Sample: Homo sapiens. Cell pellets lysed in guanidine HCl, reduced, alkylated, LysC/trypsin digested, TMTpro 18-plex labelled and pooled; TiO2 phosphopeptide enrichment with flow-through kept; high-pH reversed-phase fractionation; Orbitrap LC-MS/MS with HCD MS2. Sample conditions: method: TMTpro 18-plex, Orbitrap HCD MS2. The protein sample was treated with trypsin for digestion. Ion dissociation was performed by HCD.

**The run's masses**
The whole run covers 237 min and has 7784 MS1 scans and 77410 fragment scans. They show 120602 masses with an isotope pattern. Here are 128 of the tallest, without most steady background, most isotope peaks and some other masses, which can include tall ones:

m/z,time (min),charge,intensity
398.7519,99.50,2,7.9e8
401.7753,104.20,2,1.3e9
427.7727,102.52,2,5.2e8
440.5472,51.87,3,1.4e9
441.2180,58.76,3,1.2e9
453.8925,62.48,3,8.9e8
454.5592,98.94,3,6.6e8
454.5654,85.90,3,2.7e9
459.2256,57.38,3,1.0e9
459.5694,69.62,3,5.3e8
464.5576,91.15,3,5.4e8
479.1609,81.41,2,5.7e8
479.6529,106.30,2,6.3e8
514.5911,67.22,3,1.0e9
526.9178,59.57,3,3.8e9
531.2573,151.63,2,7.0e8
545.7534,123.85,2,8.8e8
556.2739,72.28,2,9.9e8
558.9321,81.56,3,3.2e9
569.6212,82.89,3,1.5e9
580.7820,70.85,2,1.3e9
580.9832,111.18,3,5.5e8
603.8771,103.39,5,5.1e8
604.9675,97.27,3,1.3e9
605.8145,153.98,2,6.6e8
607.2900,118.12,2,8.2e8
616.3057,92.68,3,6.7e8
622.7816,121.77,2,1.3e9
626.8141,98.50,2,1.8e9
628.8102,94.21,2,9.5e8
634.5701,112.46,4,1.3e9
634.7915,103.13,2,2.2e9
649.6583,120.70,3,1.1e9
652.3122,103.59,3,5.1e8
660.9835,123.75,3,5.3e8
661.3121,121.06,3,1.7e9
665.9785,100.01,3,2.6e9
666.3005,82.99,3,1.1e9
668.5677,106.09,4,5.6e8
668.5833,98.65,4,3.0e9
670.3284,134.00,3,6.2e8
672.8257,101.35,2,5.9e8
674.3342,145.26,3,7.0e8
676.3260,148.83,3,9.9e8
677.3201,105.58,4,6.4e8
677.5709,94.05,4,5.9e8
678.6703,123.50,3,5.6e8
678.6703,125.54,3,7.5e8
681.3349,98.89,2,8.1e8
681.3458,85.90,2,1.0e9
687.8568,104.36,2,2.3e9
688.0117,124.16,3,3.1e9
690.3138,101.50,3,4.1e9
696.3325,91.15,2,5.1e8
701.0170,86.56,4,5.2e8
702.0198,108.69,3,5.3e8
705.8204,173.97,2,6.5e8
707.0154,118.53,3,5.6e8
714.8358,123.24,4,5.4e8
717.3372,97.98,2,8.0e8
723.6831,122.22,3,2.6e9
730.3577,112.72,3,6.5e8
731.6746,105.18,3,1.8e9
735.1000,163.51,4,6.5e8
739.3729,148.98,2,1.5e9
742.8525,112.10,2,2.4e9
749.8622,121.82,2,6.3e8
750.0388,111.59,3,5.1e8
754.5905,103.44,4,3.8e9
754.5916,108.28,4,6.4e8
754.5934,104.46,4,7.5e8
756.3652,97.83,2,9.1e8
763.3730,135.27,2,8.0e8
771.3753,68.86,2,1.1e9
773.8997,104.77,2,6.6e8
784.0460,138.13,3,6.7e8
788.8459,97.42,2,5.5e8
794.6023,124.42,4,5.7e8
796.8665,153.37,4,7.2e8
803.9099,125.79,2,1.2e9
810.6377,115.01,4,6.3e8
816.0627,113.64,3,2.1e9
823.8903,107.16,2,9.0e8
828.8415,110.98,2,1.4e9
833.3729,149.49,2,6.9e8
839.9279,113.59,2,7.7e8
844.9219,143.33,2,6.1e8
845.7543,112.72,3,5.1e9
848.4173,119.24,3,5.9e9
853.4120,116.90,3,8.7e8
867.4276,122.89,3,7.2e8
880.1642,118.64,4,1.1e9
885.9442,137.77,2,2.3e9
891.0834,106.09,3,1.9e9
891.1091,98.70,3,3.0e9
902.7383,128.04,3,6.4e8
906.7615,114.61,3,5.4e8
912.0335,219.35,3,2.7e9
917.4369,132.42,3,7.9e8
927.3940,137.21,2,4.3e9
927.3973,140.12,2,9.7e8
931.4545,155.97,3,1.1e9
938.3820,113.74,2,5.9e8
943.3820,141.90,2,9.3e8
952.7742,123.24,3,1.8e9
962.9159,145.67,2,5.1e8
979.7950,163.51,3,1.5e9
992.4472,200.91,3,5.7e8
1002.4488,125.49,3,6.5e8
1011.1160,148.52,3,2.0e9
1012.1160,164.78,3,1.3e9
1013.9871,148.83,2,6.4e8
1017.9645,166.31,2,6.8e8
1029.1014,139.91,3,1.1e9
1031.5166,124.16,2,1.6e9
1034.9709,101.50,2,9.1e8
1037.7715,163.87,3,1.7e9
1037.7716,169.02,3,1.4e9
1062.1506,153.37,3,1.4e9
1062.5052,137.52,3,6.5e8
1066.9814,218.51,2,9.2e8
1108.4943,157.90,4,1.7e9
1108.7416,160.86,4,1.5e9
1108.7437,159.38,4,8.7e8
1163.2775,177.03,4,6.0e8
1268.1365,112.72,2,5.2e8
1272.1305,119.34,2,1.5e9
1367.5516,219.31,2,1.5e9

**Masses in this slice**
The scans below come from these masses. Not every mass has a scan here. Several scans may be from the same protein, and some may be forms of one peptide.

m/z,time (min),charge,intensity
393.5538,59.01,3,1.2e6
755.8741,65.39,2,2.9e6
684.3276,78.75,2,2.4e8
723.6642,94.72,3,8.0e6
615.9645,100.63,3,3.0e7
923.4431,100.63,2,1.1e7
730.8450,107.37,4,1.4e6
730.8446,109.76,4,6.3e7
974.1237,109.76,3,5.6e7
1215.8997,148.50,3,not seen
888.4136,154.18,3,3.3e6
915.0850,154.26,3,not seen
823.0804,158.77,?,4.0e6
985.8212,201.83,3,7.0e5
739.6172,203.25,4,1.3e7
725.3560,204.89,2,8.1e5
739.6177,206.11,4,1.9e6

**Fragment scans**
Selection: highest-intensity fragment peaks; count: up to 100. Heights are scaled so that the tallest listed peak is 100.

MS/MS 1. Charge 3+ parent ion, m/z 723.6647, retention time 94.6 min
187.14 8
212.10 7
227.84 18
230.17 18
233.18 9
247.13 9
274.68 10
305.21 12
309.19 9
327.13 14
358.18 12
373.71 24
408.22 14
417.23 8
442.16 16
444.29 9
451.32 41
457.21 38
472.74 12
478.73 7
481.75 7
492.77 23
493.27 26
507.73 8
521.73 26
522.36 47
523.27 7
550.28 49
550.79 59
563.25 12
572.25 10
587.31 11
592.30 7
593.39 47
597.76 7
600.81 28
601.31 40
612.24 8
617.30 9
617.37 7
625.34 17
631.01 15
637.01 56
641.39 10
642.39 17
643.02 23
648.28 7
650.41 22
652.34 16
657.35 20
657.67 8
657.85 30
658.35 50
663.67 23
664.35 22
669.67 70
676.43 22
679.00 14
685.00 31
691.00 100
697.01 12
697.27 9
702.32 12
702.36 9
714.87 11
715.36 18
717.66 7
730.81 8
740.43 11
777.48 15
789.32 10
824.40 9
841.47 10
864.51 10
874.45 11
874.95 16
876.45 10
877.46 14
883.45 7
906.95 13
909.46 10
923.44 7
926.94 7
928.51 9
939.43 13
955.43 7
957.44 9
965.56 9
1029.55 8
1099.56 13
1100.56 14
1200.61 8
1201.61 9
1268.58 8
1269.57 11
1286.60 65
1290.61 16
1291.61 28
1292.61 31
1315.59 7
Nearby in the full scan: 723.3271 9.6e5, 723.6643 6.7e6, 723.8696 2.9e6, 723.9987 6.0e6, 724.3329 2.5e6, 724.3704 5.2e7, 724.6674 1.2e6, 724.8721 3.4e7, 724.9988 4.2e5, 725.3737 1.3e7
Fragment annotation: y1 +K[+304.2071] = 451.32; y2 +A = 522.36; y3 +A = 593.39; y4 +M[+15.9949] = 740.43; y5 +T = 841.47; y6 +S = 928.51; y7 +T = 1029.55; b2++ +[+304.2071]-SR = 274.68; b3++ +S[+79.9663] = 358.18; y4-CH4SO = 676.43; y5-CH4SO = 777.48; y6-CH4SO = 864.51; y7-CH4SO = 965.56; b3-H3PO4 = 617.37; b3-H3PO4++ = 309.19; b4-H3PO4++ = 373.71; b5-H3PO4++ = 457.21; b6-H3PO4++ = 521.73; b7-H3PO4++ = 572.25; b7-H2O++ = 612.24; precursor-H3PO4+++ = 691.00; precursor-H2O+++ = 717.66; cleaved tag = 305.21
Call: [+304.2071]-SRS[+79.9663]ES[+79.9663]ETSTM[+15.9949]AAK[+304.2071]
Certainty: moderate, 80%
Runners-up: [+304.2071]-S[+79.9663]RSES[+79.9663]ETSTM[+15.9949]AAK[+304.2071] [very low, 15%]
From: Protein ARK2N (ARK2N, Q96B23)

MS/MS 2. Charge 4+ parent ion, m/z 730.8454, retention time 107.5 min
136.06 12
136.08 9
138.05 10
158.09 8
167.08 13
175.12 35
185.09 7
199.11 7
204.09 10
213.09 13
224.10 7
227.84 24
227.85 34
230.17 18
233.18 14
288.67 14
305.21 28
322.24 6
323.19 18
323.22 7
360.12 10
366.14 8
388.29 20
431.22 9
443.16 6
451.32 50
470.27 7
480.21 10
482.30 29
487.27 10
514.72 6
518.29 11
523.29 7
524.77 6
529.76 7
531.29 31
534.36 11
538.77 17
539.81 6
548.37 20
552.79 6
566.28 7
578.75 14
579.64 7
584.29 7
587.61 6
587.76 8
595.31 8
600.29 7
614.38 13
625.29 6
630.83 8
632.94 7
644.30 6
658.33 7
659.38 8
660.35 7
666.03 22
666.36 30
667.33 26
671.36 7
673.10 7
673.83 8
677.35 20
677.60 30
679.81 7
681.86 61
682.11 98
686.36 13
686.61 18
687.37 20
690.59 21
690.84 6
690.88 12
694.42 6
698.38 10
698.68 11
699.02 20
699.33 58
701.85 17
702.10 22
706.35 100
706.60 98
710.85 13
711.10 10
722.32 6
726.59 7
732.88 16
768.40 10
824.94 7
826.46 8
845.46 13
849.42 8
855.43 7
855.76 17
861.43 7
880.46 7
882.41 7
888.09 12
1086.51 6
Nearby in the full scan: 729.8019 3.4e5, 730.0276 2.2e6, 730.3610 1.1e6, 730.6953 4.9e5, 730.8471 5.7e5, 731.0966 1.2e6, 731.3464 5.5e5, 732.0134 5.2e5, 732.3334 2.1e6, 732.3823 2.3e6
Fragment annotation: y1 +R = 175.12; y5 = 531.29; y6++ +K[+304.2071] = 482.30; y7++ +D = 539.81; b2++ +[+304.2071]-RD = 288.67; b5++ +S[+79.9663]SE = 480.21; b7++ +SQ = 587.76; b8++ +L = 644.30; b9++ +A = 679.81; y1-NH3 = 158.09; y11-H3PO4++ = 732.88; y12-H3PO4++ = 768.40; y13-H3PO4++ = 824.94; b3-H3PO4++ = 323.19; b5-H3PO4 = 861.43; b5-H3PO4++ = 431.22; b6-H2O++ = 514.72; b7-H3PO4++ = 538.77; b7-H2O++ = 578.75; b8-H3PO4++ = 595.31; b9-H3PO4++ = 630.83; precursor-H3PO4++++ = 706.35; precursor-NH3++++ = 726.59; cleaved tag = 305.21; precursor-H3PO4++++ 13C = 706.60
Call: [+304.2071]-RDS[+79.9663]SESQLASTES[+79.9663]DK[+304.2071]PTTGR
Certainty: low, 45%
Runners-up: [+304.2071]-RDS[+79.9663]SESQLAS[+79.9663]TESDK[+304.2071]PTTGR [very low, 30%]; [+304.2071]-RDS[+79.9663]SESQLAST[+79.9663]ESDK[+304.2071]PTTGR [very low, 15%]
From: Protein ARK2N (ARK2N, Q96B23)

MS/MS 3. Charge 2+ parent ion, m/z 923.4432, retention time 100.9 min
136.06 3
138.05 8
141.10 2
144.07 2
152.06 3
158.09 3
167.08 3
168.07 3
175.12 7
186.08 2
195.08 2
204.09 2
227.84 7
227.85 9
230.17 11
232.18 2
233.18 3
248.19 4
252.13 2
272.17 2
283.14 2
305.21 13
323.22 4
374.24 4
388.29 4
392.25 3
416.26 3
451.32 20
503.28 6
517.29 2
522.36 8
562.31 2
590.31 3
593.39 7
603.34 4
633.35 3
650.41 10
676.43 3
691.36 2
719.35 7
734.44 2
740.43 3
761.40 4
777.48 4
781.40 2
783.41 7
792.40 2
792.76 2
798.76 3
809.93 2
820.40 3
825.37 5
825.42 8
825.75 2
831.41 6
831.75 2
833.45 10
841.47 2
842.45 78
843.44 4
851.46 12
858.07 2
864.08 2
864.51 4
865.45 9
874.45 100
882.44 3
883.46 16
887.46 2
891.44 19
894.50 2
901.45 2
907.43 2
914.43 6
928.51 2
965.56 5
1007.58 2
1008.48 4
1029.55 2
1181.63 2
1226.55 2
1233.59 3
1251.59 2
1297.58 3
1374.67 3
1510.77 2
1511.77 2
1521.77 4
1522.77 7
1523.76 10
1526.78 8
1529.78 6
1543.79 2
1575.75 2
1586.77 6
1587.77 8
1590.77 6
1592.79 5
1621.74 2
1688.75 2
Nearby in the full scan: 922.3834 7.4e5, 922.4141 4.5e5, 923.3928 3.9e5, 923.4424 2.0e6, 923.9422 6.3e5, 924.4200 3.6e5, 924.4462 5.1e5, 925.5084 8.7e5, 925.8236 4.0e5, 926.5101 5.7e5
Fragment annotation: y1 +K[+304.2071] = 451.32; y2 +A = 522.36; y3 +A = 593.39; y4 +M[+15.9949] = 740.43; y5 +T = 841.47; y6 +S = 928.51; y7 +T = 1029.55; y10 +ESE = 1374.67; y4-CH4SO = 676.43; y5-CH4SO = 777.48; y6-CH4SO = 864.51; y7-CH4SO = 965.56; y9-CH4SO = 1181.63; b2-H3PO4 = 503.28; b3-H3PO4 = 590.31; b4-H3PO4 = 719.35; b5-H3PO4 = 820.40; b6-H3PO4 = 907.43; b7-H3PO4 = 1008.48; b9-H3PO4 = 1226.55; b10-H3PO4 = 1297.58; precursor-H3PO4++ = 874.45; precursor-CH4SO++ = 891.44; precursor-H2O++ = 914.43; cleaved tag = 305.21
Call: [+304.2071]-S[+79.9663]ESETSTM[+15.9949]AAK[+304.2071]
Certainty: moderate, 80%
Runners-up: [+304.2071]-SES[+79.9663]ETSTM[+15.9949]AAK[+304.2071] [very low, 20%]
From: Protein ARK2N (ARK2N, Q96B23)

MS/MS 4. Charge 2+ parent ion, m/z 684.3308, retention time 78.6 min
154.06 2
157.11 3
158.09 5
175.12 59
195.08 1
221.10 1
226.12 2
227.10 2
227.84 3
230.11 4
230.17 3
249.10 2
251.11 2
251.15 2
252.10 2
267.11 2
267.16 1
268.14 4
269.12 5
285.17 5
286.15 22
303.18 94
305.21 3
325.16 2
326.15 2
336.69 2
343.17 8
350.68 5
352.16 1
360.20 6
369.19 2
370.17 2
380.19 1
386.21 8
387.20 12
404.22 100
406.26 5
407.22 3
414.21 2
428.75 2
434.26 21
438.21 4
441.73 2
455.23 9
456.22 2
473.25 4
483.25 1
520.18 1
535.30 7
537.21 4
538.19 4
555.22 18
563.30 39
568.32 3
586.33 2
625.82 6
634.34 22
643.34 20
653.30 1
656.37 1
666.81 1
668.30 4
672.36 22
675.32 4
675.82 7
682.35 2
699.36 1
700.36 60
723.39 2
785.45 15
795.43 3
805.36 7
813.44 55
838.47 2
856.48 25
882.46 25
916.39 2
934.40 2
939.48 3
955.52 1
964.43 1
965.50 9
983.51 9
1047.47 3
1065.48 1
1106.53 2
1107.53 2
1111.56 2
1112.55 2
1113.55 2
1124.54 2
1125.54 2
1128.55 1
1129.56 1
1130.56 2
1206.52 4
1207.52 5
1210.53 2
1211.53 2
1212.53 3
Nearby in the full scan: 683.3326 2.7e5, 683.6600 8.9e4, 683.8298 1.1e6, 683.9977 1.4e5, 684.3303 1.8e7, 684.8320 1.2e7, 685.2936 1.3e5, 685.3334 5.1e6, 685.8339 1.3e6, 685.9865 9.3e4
Fragment annotation: y1 +R = 175.12; y2 +Q = 303.18; y3 +T = 404.22; y4 +C[+47.9847] = 555.22; y5 +L = 668.30; y6 +H = 805.36; y7 +E = 934.40; b1 +[+304.2071]-E = 434.26; b2 +E = 563.30; b3 +H = 700.36; b4 +L = 813.44; b4++ = 407.22; b5 +C[+47.9847] = 964.43; b6 +T = 1065.48; y1-H2O = 157.11; y1-NH3 = 158.09; y2-H2O = 285.17; y2-NH3 = 286.15; y3-H2O = 386.21; y3-NH3 = 387.20; y4-H2O = 537.21; y4-NH3 = 538.19; y7-H2O = 916.39; b3-H2O = 682.35; b4-H2O = 795.43; b6-H2O = 1047.47; a1 = 406.26; a2 = 535.30; a3 = 672.36; a4 = 785.45; precursor-H2O++ = 675.32; precursor-NH3++ = 675.82; int TQ = 230.11; int EH-H2O = 249.10; int HL = 251.15; int EH = 267.11; int EHL = 380.19; cleaved tag = 305.21
Call: [+304.2071]-EEHLC[+47.9847]TQR
Certainty: high, 90%
From: Isoform 2 of Tropomyosin alpha-3 chain (TPM3, P06753-2)

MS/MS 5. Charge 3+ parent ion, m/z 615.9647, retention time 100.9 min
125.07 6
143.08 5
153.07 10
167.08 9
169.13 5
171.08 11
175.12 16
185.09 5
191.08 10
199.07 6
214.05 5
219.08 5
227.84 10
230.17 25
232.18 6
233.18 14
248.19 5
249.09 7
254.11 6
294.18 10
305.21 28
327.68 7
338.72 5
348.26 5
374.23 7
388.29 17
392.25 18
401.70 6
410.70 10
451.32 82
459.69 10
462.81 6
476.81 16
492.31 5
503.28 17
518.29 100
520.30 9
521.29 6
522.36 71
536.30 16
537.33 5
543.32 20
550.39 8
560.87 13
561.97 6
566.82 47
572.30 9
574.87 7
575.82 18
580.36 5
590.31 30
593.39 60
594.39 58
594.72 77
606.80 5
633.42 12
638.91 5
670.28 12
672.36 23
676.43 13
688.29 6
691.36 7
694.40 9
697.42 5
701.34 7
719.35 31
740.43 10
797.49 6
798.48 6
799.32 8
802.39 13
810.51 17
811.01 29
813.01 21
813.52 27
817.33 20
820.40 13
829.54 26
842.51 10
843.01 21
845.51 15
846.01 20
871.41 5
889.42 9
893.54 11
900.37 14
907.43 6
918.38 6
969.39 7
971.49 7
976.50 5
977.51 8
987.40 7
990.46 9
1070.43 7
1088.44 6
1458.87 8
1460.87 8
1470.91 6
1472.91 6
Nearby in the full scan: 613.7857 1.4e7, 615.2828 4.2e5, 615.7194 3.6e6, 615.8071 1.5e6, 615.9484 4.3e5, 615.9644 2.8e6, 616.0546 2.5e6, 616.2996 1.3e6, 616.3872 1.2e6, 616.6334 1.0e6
Fragment annotation: y1 +K[+304.2071] = 451.32; y2 +A = 522.36; y3 +A = 593.39; y4 +M[+15.9949] = 740.43; b1 +[+304.2071]-S = 392.25; b2 +E = 521.29; b3 +S[+79.9663] = 688.29; b4 +E = 817.33; b5 +T = 918.38; y4-CH4SO = 676.43; b2-H2O = 503.28; b3-H3PO4 = 590.31; b3-H2O = 670.28; b4-H3PO4 = 719.35; b4-H2O = 799.32; b5-H3PO4 = 820.40; b5-H2O = 900.37; b6-H3PO4 = 907.43; b6-H2O = 987.40; b7-H2O = 1088.44; cleaved tag = 305.21
Call: [+304.2071]-SES[+79.9663]ETSTM[+15.9949]AAK[+304.2071]
Certainty: high, 90%
Runners-up: [+304.2071]-S[+79.9663]ESETSTM[+15.9949]AAK[+304.2071] [very low, 10%]
From: Protein ARK2N (ARK2N, Q96B23)

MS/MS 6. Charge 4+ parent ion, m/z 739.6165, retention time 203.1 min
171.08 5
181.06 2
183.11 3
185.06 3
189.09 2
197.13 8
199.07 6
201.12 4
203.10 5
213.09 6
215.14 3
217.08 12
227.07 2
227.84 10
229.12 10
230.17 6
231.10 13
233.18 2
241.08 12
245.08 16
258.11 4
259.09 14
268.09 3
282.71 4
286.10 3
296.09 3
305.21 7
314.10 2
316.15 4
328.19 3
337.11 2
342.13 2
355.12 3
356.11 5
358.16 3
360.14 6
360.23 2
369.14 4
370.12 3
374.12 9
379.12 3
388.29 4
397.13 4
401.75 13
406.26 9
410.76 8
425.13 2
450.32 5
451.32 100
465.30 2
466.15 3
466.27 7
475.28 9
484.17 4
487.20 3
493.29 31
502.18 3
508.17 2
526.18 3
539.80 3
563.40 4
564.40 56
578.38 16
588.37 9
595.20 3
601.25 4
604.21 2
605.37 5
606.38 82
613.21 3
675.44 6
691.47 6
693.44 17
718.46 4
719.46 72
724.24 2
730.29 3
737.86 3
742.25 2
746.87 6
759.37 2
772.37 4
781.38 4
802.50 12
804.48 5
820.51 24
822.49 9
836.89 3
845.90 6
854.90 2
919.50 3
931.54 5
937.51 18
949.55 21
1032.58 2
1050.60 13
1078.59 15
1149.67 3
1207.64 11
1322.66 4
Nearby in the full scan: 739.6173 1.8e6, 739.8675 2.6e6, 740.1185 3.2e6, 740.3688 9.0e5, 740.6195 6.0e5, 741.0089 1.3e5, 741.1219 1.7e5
Fragment annotation: y1 +K[+304.2071] = 451.32; y2 +L = 564.40; y2++ = 282.71; y3 +E = 693.44; y4 +E = 822.49; y5 +D = 937.51; y6 +L = 1050.60; y7 +V = 1149.67; b1 +[+304.2071]-T = 406.26; b2 +S = 493.29; b3 +L = 606.38; b4 +I = 719.46; b5 +T = 820.51; b6 +E = 949.55; b7 +E = 1078.59; b8 +E = 1207.64; b9 +D = 1322.66; y3-H2O = 675.44; y4-H2O = 804.48; y5-H2O = 919.50; y6-H2O = 1032.58; b2-H2O = 475.28; b3-H2O = 588.37; b5-H2O = 802.50; b6-H2O = 931.54; a2 = 465.30; a3 = 578.38; a4 = 691.47; int TS-H2O = 171.08; int SL-H2O = 183.11; int TS = 189.09; int IT-H2O = 197.13; int SE-H2O = 199.07; int SL = 201.12; int TE-CO = 203.10; int TE-H2O = 213.09; int IT = 215.14; int SE = 217.08; int ED-H2O = 227.07; int EV = 229.12; int TE = 231.10; int EE-H2O = 241.08; int ED = 245.08; int EE = 259.09; int SEV = 316.15; int VLD = 328.19; int TEE-H2O = 342.13; int EED-H2O = 356.11; int LDE = 358.16; int TEE = 360.14; int EED = 374.12; int LDEE = 487.20; cleaved tag = 305.21
Call: [+304.2071]-TSLITEEEDS[+79.9663]TSEVLDEELK[+304.2071]
Certainty: low, 60%
Runners-up: [+304.2071]-TSLITEEEDST[+79.9663]SEVLDEELK[+304.2071] [very low, 25%]; [+304.2071]-TSLITEEEDSTS[+79.9663]EVLDEELK[+304.2071] [very low, 15%]
From: Soluble lamin-associated protein of 75 kDa (FAM169A, Q9Y6X4)

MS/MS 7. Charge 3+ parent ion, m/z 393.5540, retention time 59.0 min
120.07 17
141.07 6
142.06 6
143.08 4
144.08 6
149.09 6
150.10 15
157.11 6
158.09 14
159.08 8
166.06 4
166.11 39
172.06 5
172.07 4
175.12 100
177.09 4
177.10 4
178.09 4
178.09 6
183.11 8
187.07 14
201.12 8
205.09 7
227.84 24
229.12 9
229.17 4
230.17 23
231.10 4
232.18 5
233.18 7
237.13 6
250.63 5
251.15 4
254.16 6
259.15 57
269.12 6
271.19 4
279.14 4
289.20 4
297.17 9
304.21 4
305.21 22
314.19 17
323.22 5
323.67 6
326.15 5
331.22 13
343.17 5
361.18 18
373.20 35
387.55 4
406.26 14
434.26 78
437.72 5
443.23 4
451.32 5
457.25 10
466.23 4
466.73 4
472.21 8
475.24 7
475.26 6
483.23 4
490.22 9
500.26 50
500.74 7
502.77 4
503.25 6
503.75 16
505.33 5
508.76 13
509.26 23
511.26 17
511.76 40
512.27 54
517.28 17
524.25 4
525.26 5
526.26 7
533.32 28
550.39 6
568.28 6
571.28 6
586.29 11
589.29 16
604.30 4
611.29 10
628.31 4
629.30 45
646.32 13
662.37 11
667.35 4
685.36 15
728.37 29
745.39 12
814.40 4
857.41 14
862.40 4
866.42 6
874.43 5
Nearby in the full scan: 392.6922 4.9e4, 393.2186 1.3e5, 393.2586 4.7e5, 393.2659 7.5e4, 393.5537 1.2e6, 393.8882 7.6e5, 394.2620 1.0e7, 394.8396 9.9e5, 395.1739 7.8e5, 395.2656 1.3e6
Fragment annotation: y1 +R = 175.12; y2 +R = 331.22; y2++ = 166.11; y4 +GE = 517.28; y4++ = 259.15; y5 +E = 646.32; y5++ = 323.67; y6 +V = 745.39; y6++ = 373.20; b1 +[+304.2071]-E = 434.26; b2 +V = 533.32; b3 +E = 662.37; b6++ +GER = 502.77; y1-H2O = 157.11; y1-NH3 = 158.09; y2-NH3 = 314.19; y3-NH3 = 443.23; y4-NH3 = 500.26; y4-NH3++ = 250.63; y5-H2O = 628.31; y5-NH3 = 629.30; y6-NH3 = 728.37; a1 = 406.26; a2 = 505.33; precursor-H2O+++ = 387.55; int EG-CO = 159.08; int EG = 187.07; int VE-CO = 201.12; int VE = 229.12; int GER = 343.17; int EGER = 472.21; cleaved tag = 305.21
Call: [+304.2071]-EVEGERR
Certainty: very high, 99%
From: Isoform 2 of Tropomyosin alpha-3 chain (TPM3, P06753-2) (or a close relative)

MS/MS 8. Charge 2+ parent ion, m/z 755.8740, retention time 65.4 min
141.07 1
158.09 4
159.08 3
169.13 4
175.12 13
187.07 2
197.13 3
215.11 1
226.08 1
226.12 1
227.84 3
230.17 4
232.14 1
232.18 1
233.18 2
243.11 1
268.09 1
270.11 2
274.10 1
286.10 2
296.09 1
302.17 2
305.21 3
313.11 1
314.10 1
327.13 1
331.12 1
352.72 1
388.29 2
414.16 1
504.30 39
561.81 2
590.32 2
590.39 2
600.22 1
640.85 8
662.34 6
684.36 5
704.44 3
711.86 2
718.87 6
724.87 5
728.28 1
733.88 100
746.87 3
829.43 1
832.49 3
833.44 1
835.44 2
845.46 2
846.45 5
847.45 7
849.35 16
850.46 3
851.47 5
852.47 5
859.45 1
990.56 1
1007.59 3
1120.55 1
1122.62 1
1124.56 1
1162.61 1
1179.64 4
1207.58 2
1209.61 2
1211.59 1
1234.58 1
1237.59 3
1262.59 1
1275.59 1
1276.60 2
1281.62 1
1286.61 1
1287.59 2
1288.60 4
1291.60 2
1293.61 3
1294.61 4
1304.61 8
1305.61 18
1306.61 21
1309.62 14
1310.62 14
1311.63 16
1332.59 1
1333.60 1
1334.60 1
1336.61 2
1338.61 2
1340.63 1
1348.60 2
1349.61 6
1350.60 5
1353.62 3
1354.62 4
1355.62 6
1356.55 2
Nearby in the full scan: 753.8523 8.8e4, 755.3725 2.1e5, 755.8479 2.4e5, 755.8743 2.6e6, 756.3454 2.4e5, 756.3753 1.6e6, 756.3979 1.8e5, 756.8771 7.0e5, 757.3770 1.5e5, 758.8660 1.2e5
Fragment annotation: no ion series assigned
Call: no reliable match

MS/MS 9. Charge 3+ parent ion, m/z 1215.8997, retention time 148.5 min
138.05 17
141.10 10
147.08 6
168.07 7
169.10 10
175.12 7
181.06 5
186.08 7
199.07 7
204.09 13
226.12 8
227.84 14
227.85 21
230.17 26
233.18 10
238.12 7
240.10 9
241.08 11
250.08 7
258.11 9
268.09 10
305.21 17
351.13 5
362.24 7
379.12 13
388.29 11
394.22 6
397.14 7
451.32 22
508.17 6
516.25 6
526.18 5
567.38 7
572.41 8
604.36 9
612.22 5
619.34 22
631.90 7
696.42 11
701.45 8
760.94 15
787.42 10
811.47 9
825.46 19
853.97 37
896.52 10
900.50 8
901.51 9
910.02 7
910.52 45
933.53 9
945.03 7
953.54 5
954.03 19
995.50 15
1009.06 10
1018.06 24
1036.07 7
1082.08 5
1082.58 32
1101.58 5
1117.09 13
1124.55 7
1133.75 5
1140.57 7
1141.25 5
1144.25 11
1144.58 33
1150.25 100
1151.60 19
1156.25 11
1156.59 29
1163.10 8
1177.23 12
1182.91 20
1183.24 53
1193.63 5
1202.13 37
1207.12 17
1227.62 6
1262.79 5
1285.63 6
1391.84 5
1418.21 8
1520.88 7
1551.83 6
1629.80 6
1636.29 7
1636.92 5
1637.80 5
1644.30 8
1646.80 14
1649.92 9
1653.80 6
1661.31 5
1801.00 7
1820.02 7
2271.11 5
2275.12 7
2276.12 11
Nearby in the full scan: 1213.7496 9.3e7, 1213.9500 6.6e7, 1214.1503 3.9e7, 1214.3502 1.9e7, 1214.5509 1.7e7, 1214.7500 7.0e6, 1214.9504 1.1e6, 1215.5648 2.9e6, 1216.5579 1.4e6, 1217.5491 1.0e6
Fragment annotation: y1 +K[+304.2071] = 451.32; y5 = 933.53; y13++ = 900.50; y15++ +RD = 1036.07; b1 +[+304.2071]-G = 362.24; b3 +IE = 604.36; b6 +FED = 995.50; b7 +E = 1124.55; cleaved tag = 305.21
Call: [+304.2071]-GIEFEDES[+79.9663]S[+79.9663]DRDARPALETQPQQEK[+304.2071] isolated at M+2
Certainty: high, 85%
From: Soluble lamin-associated protein of 75 kDa (FAM169A, Q9Y6X4)

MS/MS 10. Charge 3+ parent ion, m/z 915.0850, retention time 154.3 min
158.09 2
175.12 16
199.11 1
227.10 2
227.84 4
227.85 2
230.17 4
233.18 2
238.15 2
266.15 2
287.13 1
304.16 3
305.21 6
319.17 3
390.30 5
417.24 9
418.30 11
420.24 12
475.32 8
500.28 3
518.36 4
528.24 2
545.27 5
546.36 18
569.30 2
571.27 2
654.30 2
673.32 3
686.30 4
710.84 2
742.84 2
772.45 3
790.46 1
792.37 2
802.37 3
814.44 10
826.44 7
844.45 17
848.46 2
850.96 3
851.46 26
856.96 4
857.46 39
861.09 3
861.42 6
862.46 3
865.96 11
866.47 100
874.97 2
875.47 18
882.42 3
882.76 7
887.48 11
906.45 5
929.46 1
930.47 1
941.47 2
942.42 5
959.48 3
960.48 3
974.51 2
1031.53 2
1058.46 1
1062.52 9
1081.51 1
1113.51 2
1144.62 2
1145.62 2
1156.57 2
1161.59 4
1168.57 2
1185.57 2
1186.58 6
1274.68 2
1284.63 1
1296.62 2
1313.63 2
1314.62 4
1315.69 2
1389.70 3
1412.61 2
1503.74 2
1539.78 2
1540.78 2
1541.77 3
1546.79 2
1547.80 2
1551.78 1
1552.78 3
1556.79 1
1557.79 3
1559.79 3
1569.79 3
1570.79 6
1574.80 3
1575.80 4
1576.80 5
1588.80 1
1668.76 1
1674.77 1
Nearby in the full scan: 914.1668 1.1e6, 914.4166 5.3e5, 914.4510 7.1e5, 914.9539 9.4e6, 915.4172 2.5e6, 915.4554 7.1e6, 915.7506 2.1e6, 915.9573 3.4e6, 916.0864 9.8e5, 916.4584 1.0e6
Fragment annotation: y1 +R = 175.12; y3 +GS = 319.17; y5 +PE = 545.27; y6 +Q = 673.32; y7 +E = 802.37; y9 +FL = 1062.52; y10 +V = 1161.59; y11 +L = 1274.68; y12 +D = 1389.70; y13 +N = 1503.74; b1 +[+304.2071]-D = 420.24; y1-NH3 = 158.09; y5-NH3 = 528.24; y20-H3PO4++ = 1113.51; b10-H3PO4++ = 686.30; b11-H3PO4++ = 742.84; b12-H3PO4++ = 792.37; precursor-H3PO4+++ = 882.42; cleaved tag = 305.21; precursor-H3PO4+++ 13C = 882.76
Call: [+304.2071]-DPGM[+15.9949]SQS[+79.9663]HNDLVFLEQPEGSR
Certainty: low, 50%
Runners-up: [+304.2071]-DPGM[+15.9949]S[+79.9663]QSHNDLVFLEQPEGSR [low, 40%]
From: C2 domain-containing protein 2 (C2CD2, Q9Y426)

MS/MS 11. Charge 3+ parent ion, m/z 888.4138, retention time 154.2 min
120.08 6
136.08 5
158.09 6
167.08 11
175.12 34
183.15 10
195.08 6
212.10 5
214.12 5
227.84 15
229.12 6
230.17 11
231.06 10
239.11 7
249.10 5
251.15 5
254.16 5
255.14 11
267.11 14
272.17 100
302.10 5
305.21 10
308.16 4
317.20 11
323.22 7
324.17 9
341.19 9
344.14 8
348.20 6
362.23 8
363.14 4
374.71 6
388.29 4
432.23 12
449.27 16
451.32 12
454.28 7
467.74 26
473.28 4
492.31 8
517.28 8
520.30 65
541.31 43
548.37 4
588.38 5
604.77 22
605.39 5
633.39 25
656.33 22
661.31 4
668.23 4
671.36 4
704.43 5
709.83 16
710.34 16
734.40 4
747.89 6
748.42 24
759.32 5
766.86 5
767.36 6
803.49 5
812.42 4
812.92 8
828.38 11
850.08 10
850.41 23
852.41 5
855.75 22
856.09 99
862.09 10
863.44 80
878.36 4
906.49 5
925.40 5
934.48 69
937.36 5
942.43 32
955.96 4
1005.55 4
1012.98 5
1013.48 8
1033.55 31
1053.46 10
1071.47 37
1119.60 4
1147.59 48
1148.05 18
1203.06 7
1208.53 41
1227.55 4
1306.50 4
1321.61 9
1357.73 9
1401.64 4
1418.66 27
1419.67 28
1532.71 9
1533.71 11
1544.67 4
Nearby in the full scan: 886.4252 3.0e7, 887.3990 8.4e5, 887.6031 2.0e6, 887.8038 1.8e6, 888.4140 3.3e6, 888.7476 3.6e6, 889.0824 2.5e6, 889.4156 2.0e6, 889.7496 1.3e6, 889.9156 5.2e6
Fragment annotation: y1 +R = 175.12; y2 +P = 272.17; y11 = 1306.50; b1 +[+304.2071]-G = 362.23; b2 +S = 449.27; b3 +A = 520.30; b4 +L = 633.39; b5 +D = 748.42; b6 +D = 863.44; b7 +A = 934.48; b8 +V = 1033.55; b9 +N = 1147.59; b11 +PL = 1357.73; b12++ +H = 747.89; b13++ +E = 812.42; b17++ = 1012.98; y1-NH3 = 158.09; y2-H2O = 254.16; y2-NH3 = 255.14; y3-H3PO4 = 341.19; y4-H3PO4 = 454.28; y5-H3PO4 = 541.31; y6-H3PO4 = 656.33; y8-H3PO4 = 828.38; y9-H3PO4 = 942.43; y10-H3PO4 = 1071.47; y11-H3PO4 = 1208.53; y11-H3PO4++ = 604.77; y12-H3PO4 = 1321.61; y12-H3PO4++ = 661.31; y13-H3PO4 = 1418.66; y13-H3PO4++ = 709.83; y14-H3PO4 = 1532.71; y14-H3PO4++ = 766.86; a3 = 492.31; a4 = 605.39; a7 = 906.49; a8 = 1005.55; a9 = 1119.60; precursor-H3PO4+++ = 855.75; int NP = 212.10; int VN = 214.12; int LD = 229.12; int DD = 231.06; int HE-CO = 239.11; int HE-H2O = 249.10; int LH = 251.15; int HE = 267.11; int DDA = 302.10; int LDD = 344.14; int PLH = 348.20; cleaved tag = 305.21; y13-H3PO4++ 13C = 710.34; y14-H3PO4++ 13C = 767.36; b13++ 13C = 812.92; b17++ 13C = 1013.48; y13-H3PO4 13C = 1419.67; y14-H3PO4 13C = 1533.71
Call: [+304.2071]-GSALDDAVNPLHENGDDSLS[+79.9663]PR
Certainty: very high, 99%
From: PHD finger protein 20 (PHF20, Q9BVI0)

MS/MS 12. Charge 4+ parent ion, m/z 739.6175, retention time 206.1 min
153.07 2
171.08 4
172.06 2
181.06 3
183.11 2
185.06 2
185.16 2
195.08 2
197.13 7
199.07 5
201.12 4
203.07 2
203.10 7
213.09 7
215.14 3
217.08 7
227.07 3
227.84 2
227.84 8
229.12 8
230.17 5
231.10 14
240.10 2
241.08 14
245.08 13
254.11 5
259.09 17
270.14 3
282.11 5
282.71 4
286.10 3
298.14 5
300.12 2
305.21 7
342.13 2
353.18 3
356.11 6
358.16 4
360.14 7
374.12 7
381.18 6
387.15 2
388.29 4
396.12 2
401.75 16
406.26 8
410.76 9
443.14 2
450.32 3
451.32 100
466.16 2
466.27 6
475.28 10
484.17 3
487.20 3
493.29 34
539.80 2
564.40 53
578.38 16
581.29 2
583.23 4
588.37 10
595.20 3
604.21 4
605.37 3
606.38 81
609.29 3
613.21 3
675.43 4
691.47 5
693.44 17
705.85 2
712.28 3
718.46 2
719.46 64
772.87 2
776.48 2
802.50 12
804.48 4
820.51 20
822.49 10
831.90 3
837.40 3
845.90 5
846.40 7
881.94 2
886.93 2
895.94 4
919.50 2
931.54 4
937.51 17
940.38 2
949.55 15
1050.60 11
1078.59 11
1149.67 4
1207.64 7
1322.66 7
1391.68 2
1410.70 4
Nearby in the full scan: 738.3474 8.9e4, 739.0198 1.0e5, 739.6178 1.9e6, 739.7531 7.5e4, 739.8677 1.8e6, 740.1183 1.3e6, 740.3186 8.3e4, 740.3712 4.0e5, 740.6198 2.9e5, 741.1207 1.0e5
Fragment annotation: y1 +K[+304.2071] = 451.32; y2 +L = 564.40; y2++ = 282.71; y3 +E = 693.44; y4 +E = 822.49; y5 +D = 937.51; y6 +L = 1050.60; y7 +V = 1149.67; b1 +[+304.2071]-T = 406.26; b2 +S = 493.29; b3 +L = 606.38; b4 +I = 719.46; b5 +T = 820.51; b6 +E = 949.55; b7 +E = 1078.59; b8 +E = 1207.64; b9 +D = 1322.66; y3-H2O = 675.43; y4-H2O = 804.48; y5-H2O = 919.50; b2-H2O = 475.28; b3-H2O = 588.37; b5-H2O = 802.50; b6-H2O = 931.54; b10-H3PO4 = 1391.68; a3 = 578.38; a4 = 691.47; int SL-H2O = 183.11; int IT-H2O = 197.13; int SE-H2O = 199.07; int SL = 201.12; int TE-CO = 203.10; int TE-H2O = 213.09; int IT = 215.14; int SE = 217.08; int ED-H2O = 227.07; int EV = 229.12; int TE = 231.10; int EE-H2O = 241.08; int ED = 245.08; int EE = 259.09; int TEE-H2O = 342.13; int EED-H2O = 356.11; int LDE = 358.16; int TEE = 360.14; int EED = 374.12; int LDEE = 487.20; cleaved tag = 305.21
Call: [+304.2071]-TSLITEEEDS[+79.9663]TSEVLDEELK[+304.2071]
Certainty: low, 50%
Runners-up: [+304.2071]-TSLITEEEDSTS[+79.9663]EVLDEELK[+304.2071] [very low, 35%]; [+304.2071]-TSLITEEEDST[+79.9663]SEVLDEELK[+304.2071] [very low, 15%]
From: Soluble lamin-associated protein of 75 kDa (FAM169A, Q9Y6X4)

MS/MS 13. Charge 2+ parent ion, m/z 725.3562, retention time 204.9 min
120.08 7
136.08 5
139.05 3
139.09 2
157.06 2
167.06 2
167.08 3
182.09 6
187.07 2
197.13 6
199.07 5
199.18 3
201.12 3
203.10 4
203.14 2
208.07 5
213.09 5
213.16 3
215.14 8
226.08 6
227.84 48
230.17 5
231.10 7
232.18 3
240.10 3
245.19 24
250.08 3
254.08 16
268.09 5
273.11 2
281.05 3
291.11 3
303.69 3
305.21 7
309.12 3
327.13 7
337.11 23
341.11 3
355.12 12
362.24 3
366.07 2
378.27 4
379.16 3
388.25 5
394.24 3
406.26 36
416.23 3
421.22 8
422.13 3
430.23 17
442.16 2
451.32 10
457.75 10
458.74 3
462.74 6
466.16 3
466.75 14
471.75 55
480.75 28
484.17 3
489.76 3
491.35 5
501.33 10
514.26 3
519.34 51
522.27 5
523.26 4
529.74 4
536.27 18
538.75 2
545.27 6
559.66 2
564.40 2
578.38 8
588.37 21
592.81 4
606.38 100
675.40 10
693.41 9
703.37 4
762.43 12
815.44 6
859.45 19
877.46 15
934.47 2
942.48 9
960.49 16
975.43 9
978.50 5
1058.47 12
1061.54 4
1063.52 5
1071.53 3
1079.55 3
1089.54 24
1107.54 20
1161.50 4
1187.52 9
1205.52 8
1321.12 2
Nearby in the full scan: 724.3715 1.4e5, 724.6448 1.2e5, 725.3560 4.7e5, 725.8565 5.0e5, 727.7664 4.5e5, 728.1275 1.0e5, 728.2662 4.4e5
Fragment annotation: y2 +LL = 245.19; b1 +[+304.2071]-T = 406.26; b2 +L = 519.34; b3 +S = 606.38; b4 +S = 693.41; b6 +S[+79.9663]D = 975.43; b8 +TE = 1205.52; b2-H2O = 501.33; b3-H2O = 588.37; b4-H2O = 675.40; b5-H3PO4 = 762.43; b6-H3PO4 = 877.46; b7-H3PO4 = 978.50; b7-H2O = 1058.47; b8-H3PO4 = 1107.54; b8-H2O = 1187.52; a1 = 378.27; a2 = 491.35; a3 = 578.38; cleaved tag = 305.21
Call: [+304.2071]-TLSSS[+79.9663]DTELL
Certainty: high, 95%
From: C2 domain-containing protein 2 (C2CD2, Q9Y426)

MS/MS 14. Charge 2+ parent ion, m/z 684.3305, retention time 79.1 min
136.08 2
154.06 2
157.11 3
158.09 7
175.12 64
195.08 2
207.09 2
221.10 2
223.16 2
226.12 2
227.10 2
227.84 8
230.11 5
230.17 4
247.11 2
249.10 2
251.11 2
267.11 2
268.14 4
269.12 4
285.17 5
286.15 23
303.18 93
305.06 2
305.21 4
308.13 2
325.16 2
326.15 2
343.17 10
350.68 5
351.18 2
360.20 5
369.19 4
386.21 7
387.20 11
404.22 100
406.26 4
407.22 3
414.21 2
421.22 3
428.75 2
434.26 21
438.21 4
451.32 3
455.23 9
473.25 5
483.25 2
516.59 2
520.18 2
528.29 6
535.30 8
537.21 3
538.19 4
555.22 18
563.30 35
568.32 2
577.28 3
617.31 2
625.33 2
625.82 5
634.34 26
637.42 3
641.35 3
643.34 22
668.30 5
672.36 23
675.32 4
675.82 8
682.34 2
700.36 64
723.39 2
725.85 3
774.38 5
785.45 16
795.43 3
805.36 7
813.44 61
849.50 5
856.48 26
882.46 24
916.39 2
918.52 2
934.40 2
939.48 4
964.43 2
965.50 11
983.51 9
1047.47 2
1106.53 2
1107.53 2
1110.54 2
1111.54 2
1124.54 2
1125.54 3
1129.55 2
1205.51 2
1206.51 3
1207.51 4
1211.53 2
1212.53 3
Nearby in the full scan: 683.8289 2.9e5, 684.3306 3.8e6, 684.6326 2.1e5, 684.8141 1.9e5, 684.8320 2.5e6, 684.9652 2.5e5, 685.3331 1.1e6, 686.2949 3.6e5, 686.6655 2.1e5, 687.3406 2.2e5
The same precursor as scan 4. The peaks in common include scan 4's b5, y1, y2, y3, y4, y5, y6 and y7.
Fragment annotation: y1 +R = 175.12; y2 +Q = 303.18; y3 +T = 404.22; y4 +C[+47.9847] = 555.22; y5 +L = 668.30; y6 +H = 805.36; y7 +E = 934.40; b1 +[+304.2071]-E = 434.26; b2 +E = 563.30; b3 +H = 700.36; b4 +L = 813.44; b4++ = 407.22; b5 +C[+47.9847] = 964.43; y1-H2O = 157.11; y1-NH3 = 158.09; y2-H2O = 285.17; y2-NH3 = 286.15; y3-H2O = 386.21; y3-NH3 = 387.20; y4-H2O = 537.21; y4-NH3 = 538.19; y7-H2O = 916.39; b3-H2O = 682.34; b4-H2O = 795.43; b6-H2O = 1047.47; a1 = 406.26; a2 = 535.30; a3 = 672.36; a4 = 785.45; precursor-H2O++ = 675.32; precursor-NH3++ = 675.82; int TQ = 230.11; int EH-H2O = 249.10; int EH = 267.11; cleaved tag = 305.21
Call: [+304.2071]-EEHLC[+47.9847]TQR
Certainty: high, 90%
From: Isoform 2 of Tropomyosin alpha-3 chain (TPM3, P06753-2)

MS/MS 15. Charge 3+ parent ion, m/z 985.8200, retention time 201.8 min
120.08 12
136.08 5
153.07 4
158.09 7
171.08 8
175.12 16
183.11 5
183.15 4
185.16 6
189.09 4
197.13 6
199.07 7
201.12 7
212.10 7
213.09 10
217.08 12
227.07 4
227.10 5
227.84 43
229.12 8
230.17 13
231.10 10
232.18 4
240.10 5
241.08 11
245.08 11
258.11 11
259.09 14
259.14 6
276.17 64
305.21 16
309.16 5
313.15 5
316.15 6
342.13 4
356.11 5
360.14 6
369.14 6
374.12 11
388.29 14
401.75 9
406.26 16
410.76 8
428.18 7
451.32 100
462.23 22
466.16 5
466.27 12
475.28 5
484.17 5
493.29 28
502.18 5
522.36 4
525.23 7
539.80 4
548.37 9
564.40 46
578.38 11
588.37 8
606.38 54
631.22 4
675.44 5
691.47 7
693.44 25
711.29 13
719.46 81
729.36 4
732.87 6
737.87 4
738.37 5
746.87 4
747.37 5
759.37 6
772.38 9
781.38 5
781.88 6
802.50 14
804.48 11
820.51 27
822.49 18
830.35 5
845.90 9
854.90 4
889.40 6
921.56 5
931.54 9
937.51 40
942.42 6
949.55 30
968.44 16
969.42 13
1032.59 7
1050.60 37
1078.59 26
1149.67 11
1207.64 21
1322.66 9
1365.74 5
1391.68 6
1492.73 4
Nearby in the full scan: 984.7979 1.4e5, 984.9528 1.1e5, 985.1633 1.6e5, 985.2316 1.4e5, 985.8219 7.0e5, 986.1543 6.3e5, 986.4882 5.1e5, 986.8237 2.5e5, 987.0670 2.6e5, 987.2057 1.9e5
Fragment annotation: y1 +K[+304.2071] = 451.32; y2 +L = 564.40; y3 +E = 693.44; y4 +E = 822.49; y5 +D = 937.51; y6 +L = 1050.60; y7 +V = 1149.67; y9 +SE = 1365.74; b1 +[+304.2071]-T = 406.26; b2 +S = 493.29; b3 +L = 606.38; b4 +I = 719.46; b5 +T = 820.51; b6 +E = 949.55; b7 +E = 1078.59; b8 +E = 1207.64; b9 +D = 1322.66; y3-H2O = 675.44; y4-H2O = 804.48; y6-H2O = 1032.59; b2-H2O = 475.28; b3-H2O = 588.37; b5-H2O = 802.50; b6-H2O = 931.54; b10-H3PO4 = 1391.68; b11-H3PO4 = 1492.73; a3 = 578.38; a4 = 691.47; a6 = 921.56; int TS-H2O = 171.08; int SL-H2O = 183.11; int TS = 189.09; int SE-H2O = 199.07; int SL = 201.12; int TE-H2O = 213.09; int SE = 217.08; int ED-H2O = 227.07; int EV = 229.12; int TE = 231.10; int EE-H2O = 241.08; int ED = 245.08; int EE = 259.09; int SEV = 316.15; int TEE-H2O = 342.13; int EED-H2O = 356.11; int TEE = 360.14; int EED = 374.12; cleaved tag = 305.21
Call: [+304.2071]-TSLITEEEDS[+79.9663]TSEVLDEELK[+304.2071]
Certainty: high, 85%
Runners-up: [+304.2071]-TSLITEEEDST[+79.9663]SEVLDEELK[+304.2071] [very low, 10%]
From: Soluble lamin-associated protein of 75 kDa (FAM169A, Q9Y6X4)

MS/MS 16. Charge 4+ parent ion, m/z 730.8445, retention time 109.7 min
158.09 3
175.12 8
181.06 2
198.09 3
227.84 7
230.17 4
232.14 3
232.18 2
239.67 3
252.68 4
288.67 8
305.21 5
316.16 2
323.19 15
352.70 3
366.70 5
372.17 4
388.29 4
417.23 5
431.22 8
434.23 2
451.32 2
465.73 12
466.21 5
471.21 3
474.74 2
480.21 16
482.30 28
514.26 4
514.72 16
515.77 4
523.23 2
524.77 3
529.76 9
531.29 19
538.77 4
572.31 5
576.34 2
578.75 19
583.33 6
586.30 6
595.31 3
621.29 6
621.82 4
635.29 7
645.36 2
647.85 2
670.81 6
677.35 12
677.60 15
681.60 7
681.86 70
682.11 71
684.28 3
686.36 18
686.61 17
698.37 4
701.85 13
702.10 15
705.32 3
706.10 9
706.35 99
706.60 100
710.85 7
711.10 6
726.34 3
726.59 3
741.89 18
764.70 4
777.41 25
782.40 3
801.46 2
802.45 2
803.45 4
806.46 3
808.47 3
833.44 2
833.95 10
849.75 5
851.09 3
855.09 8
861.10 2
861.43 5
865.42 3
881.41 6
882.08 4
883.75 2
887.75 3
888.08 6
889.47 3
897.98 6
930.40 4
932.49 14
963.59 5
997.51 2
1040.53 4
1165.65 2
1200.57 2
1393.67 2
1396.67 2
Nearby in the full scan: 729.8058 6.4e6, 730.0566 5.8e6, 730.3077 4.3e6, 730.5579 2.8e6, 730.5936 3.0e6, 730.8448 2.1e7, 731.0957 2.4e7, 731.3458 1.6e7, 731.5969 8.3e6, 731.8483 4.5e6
Fragment annotation: y1 +R = 175.12; y2 +G = 232.14; y4 +TT = 434.23; y5 +P = 531.29; y6 +K[+304.2071] = 963.59; y6++ = 482.30; y8 +SD = 1165.65; y8++ = 583.33; y9++ +E = 647.85; y10++ +T = 698.37; y11++ +S = 741.89; y12++ +A = 777.41; y13++ +L = 833.95; y14++ +Q = 897.98; b2 +[+304.2071]-RD = 576.34; b2++ = 288.67; b3++ +S[+79.9663] = 372.17; b5++ +SE = 480.21; b8++ +S[+79.9663]QL = 684.28; y1-NH3 = 158.09; y3-NH3 = 316.16; y5-NH3 = 514.26; y14-NH3++ = 889.47; y15-H3PO4++ = 932.49; y17-H3PO4++ = 1040.53; b3-H3PO4 = 645.36; b3-H3PO4++ = 323.19; b4-H3PO4++ = 366.70; b5-H3PO4 = 861.43; b5-H3PO4++ = 431.22; b5-H2O++ = 471.21; b6-H3PO4++ = 514.72; b7-H3PO4++ = 578.75; b8-H3PO4++ = 635.29; b9-H3PO4++ = 670.81; b14-H3PO4++ = 930.40; precursor-H3PO4++++ = 706.35; precursor-H2O++++ = 726.34; precursor-NH3++++ = 726.59; cleaved tag = 305.21; precursor-H3PO4++++ 13C = 706.60
Call: [+304.2071]-RDS[+79.9663]SES[+79.9663]QLASTESDK[+304.2071]PTTGR
Certainty: very high, 98%
From: Protein ARK2N (ARK2N, Q96B23)

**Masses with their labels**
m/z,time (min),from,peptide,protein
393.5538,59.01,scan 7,[+304.2071]-EVEGERR,TPM3 (or a close relative)
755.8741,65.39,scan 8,unknown,-
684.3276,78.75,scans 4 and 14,[+304.2071]-EEHLC[+47.9847]TQR,TPM3
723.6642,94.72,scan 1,[+304.2071]-SRS[+79.9663]ES[+79.9663]ETSTM[+15.9949]AAK[+304.2071] (site uncertain),ARK2N
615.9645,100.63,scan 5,[+304.2071]-SES[+79.9663]ETSTM[+15.9949]AAK[+304.2071] (site uncertain),ARK2N
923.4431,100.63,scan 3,[+304.2071]-S[+79.9663]ESETSTM[+15.9949]AAK[+304.2071] (site uncertain),ARK2N
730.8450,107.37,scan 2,[+304.2071]-RDS[+79.9663]SESQLASTES[+79.9663]DK[+304.2071]PTTGR (site uncertain),ARK2N
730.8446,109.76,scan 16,[+304.2071]-RDS[+79.9663]SES[+79.9663]QLASTESDK[+304.2071]PTTGR,ARK2N
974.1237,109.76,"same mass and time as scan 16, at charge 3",[+304.2071]-RDS[+79.9663]SES[+79.9663]QLASTESDK[+304.2071]PTTGR,ARK2N
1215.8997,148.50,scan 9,[+304.2071]-GIEFEDES[+79.9663]S[+79.9663]DRDARPALETQPQQEK[+304.2071] isolated at M+2,FAM169A
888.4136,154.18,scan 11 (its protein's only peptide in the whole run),[+304.2071]-GSALDDAVNPLHENGDDSLS[+79.9663]PR,PHF20 (rests on one peptide)
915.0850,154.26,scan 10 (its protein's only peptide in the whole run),[+304.2071]-DPGM[+15.9949]SQS[+79.9663]HNDLVFLEQPEGSR (site uncertain),C2CD2 (rests on one peptide)
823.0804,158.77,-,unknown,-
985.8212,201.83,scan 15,[+304.2071]-TSLITEEEDS[+79.9663]TSEVLDEELK[+304.2071] (site uncertain),FAM169A
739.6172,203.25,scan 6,[+304.2071]-TSLITEEEDS[+79.9663]TSEVLDEELK[+304.2071] (site uncertain),FAM169A
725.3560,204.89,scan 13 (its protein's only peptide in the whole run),[+304.2071]-TLSSS[+79.9663]DTELL,C2CD2 (rests on one peptide)
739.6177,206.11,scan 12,[+304.2071]-TSLITEEEDS[+79.9663]TSEVLDEELK[+304.2071] (site uncertain),FAM169A

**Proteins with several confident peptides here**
- Scans 1, 2, 3, 5 and 16: 3 peptides of Protein ARK2N (ARK2N, Q96B23). These scans cover residues 64-83 and 143-155 of its 404 residues.
- Scans 4, 7 and 14: 2 peptides of Isoform 2 of Tropomyosin alpha-3 chain (TPM3, P06753-2). These scans cover residues 34-40 and 229-236 of its 248 residues. 1 of the peptides could also come from a close relative.
- Scans 6, 9, 12 and 15: 2 peptides of Soluble lamin-associated protein of 75 kDa (FAM169A, Q9Y6X4). These scans cover residues 391-415 and 438-457 of its 670 residues.
- Scans 10 and 13: 2 peptides of C2 domain-containing protein 2 (C2CD2, Q9Y426). These scans cover residues 471-480 and 643-663 of its 696 residues.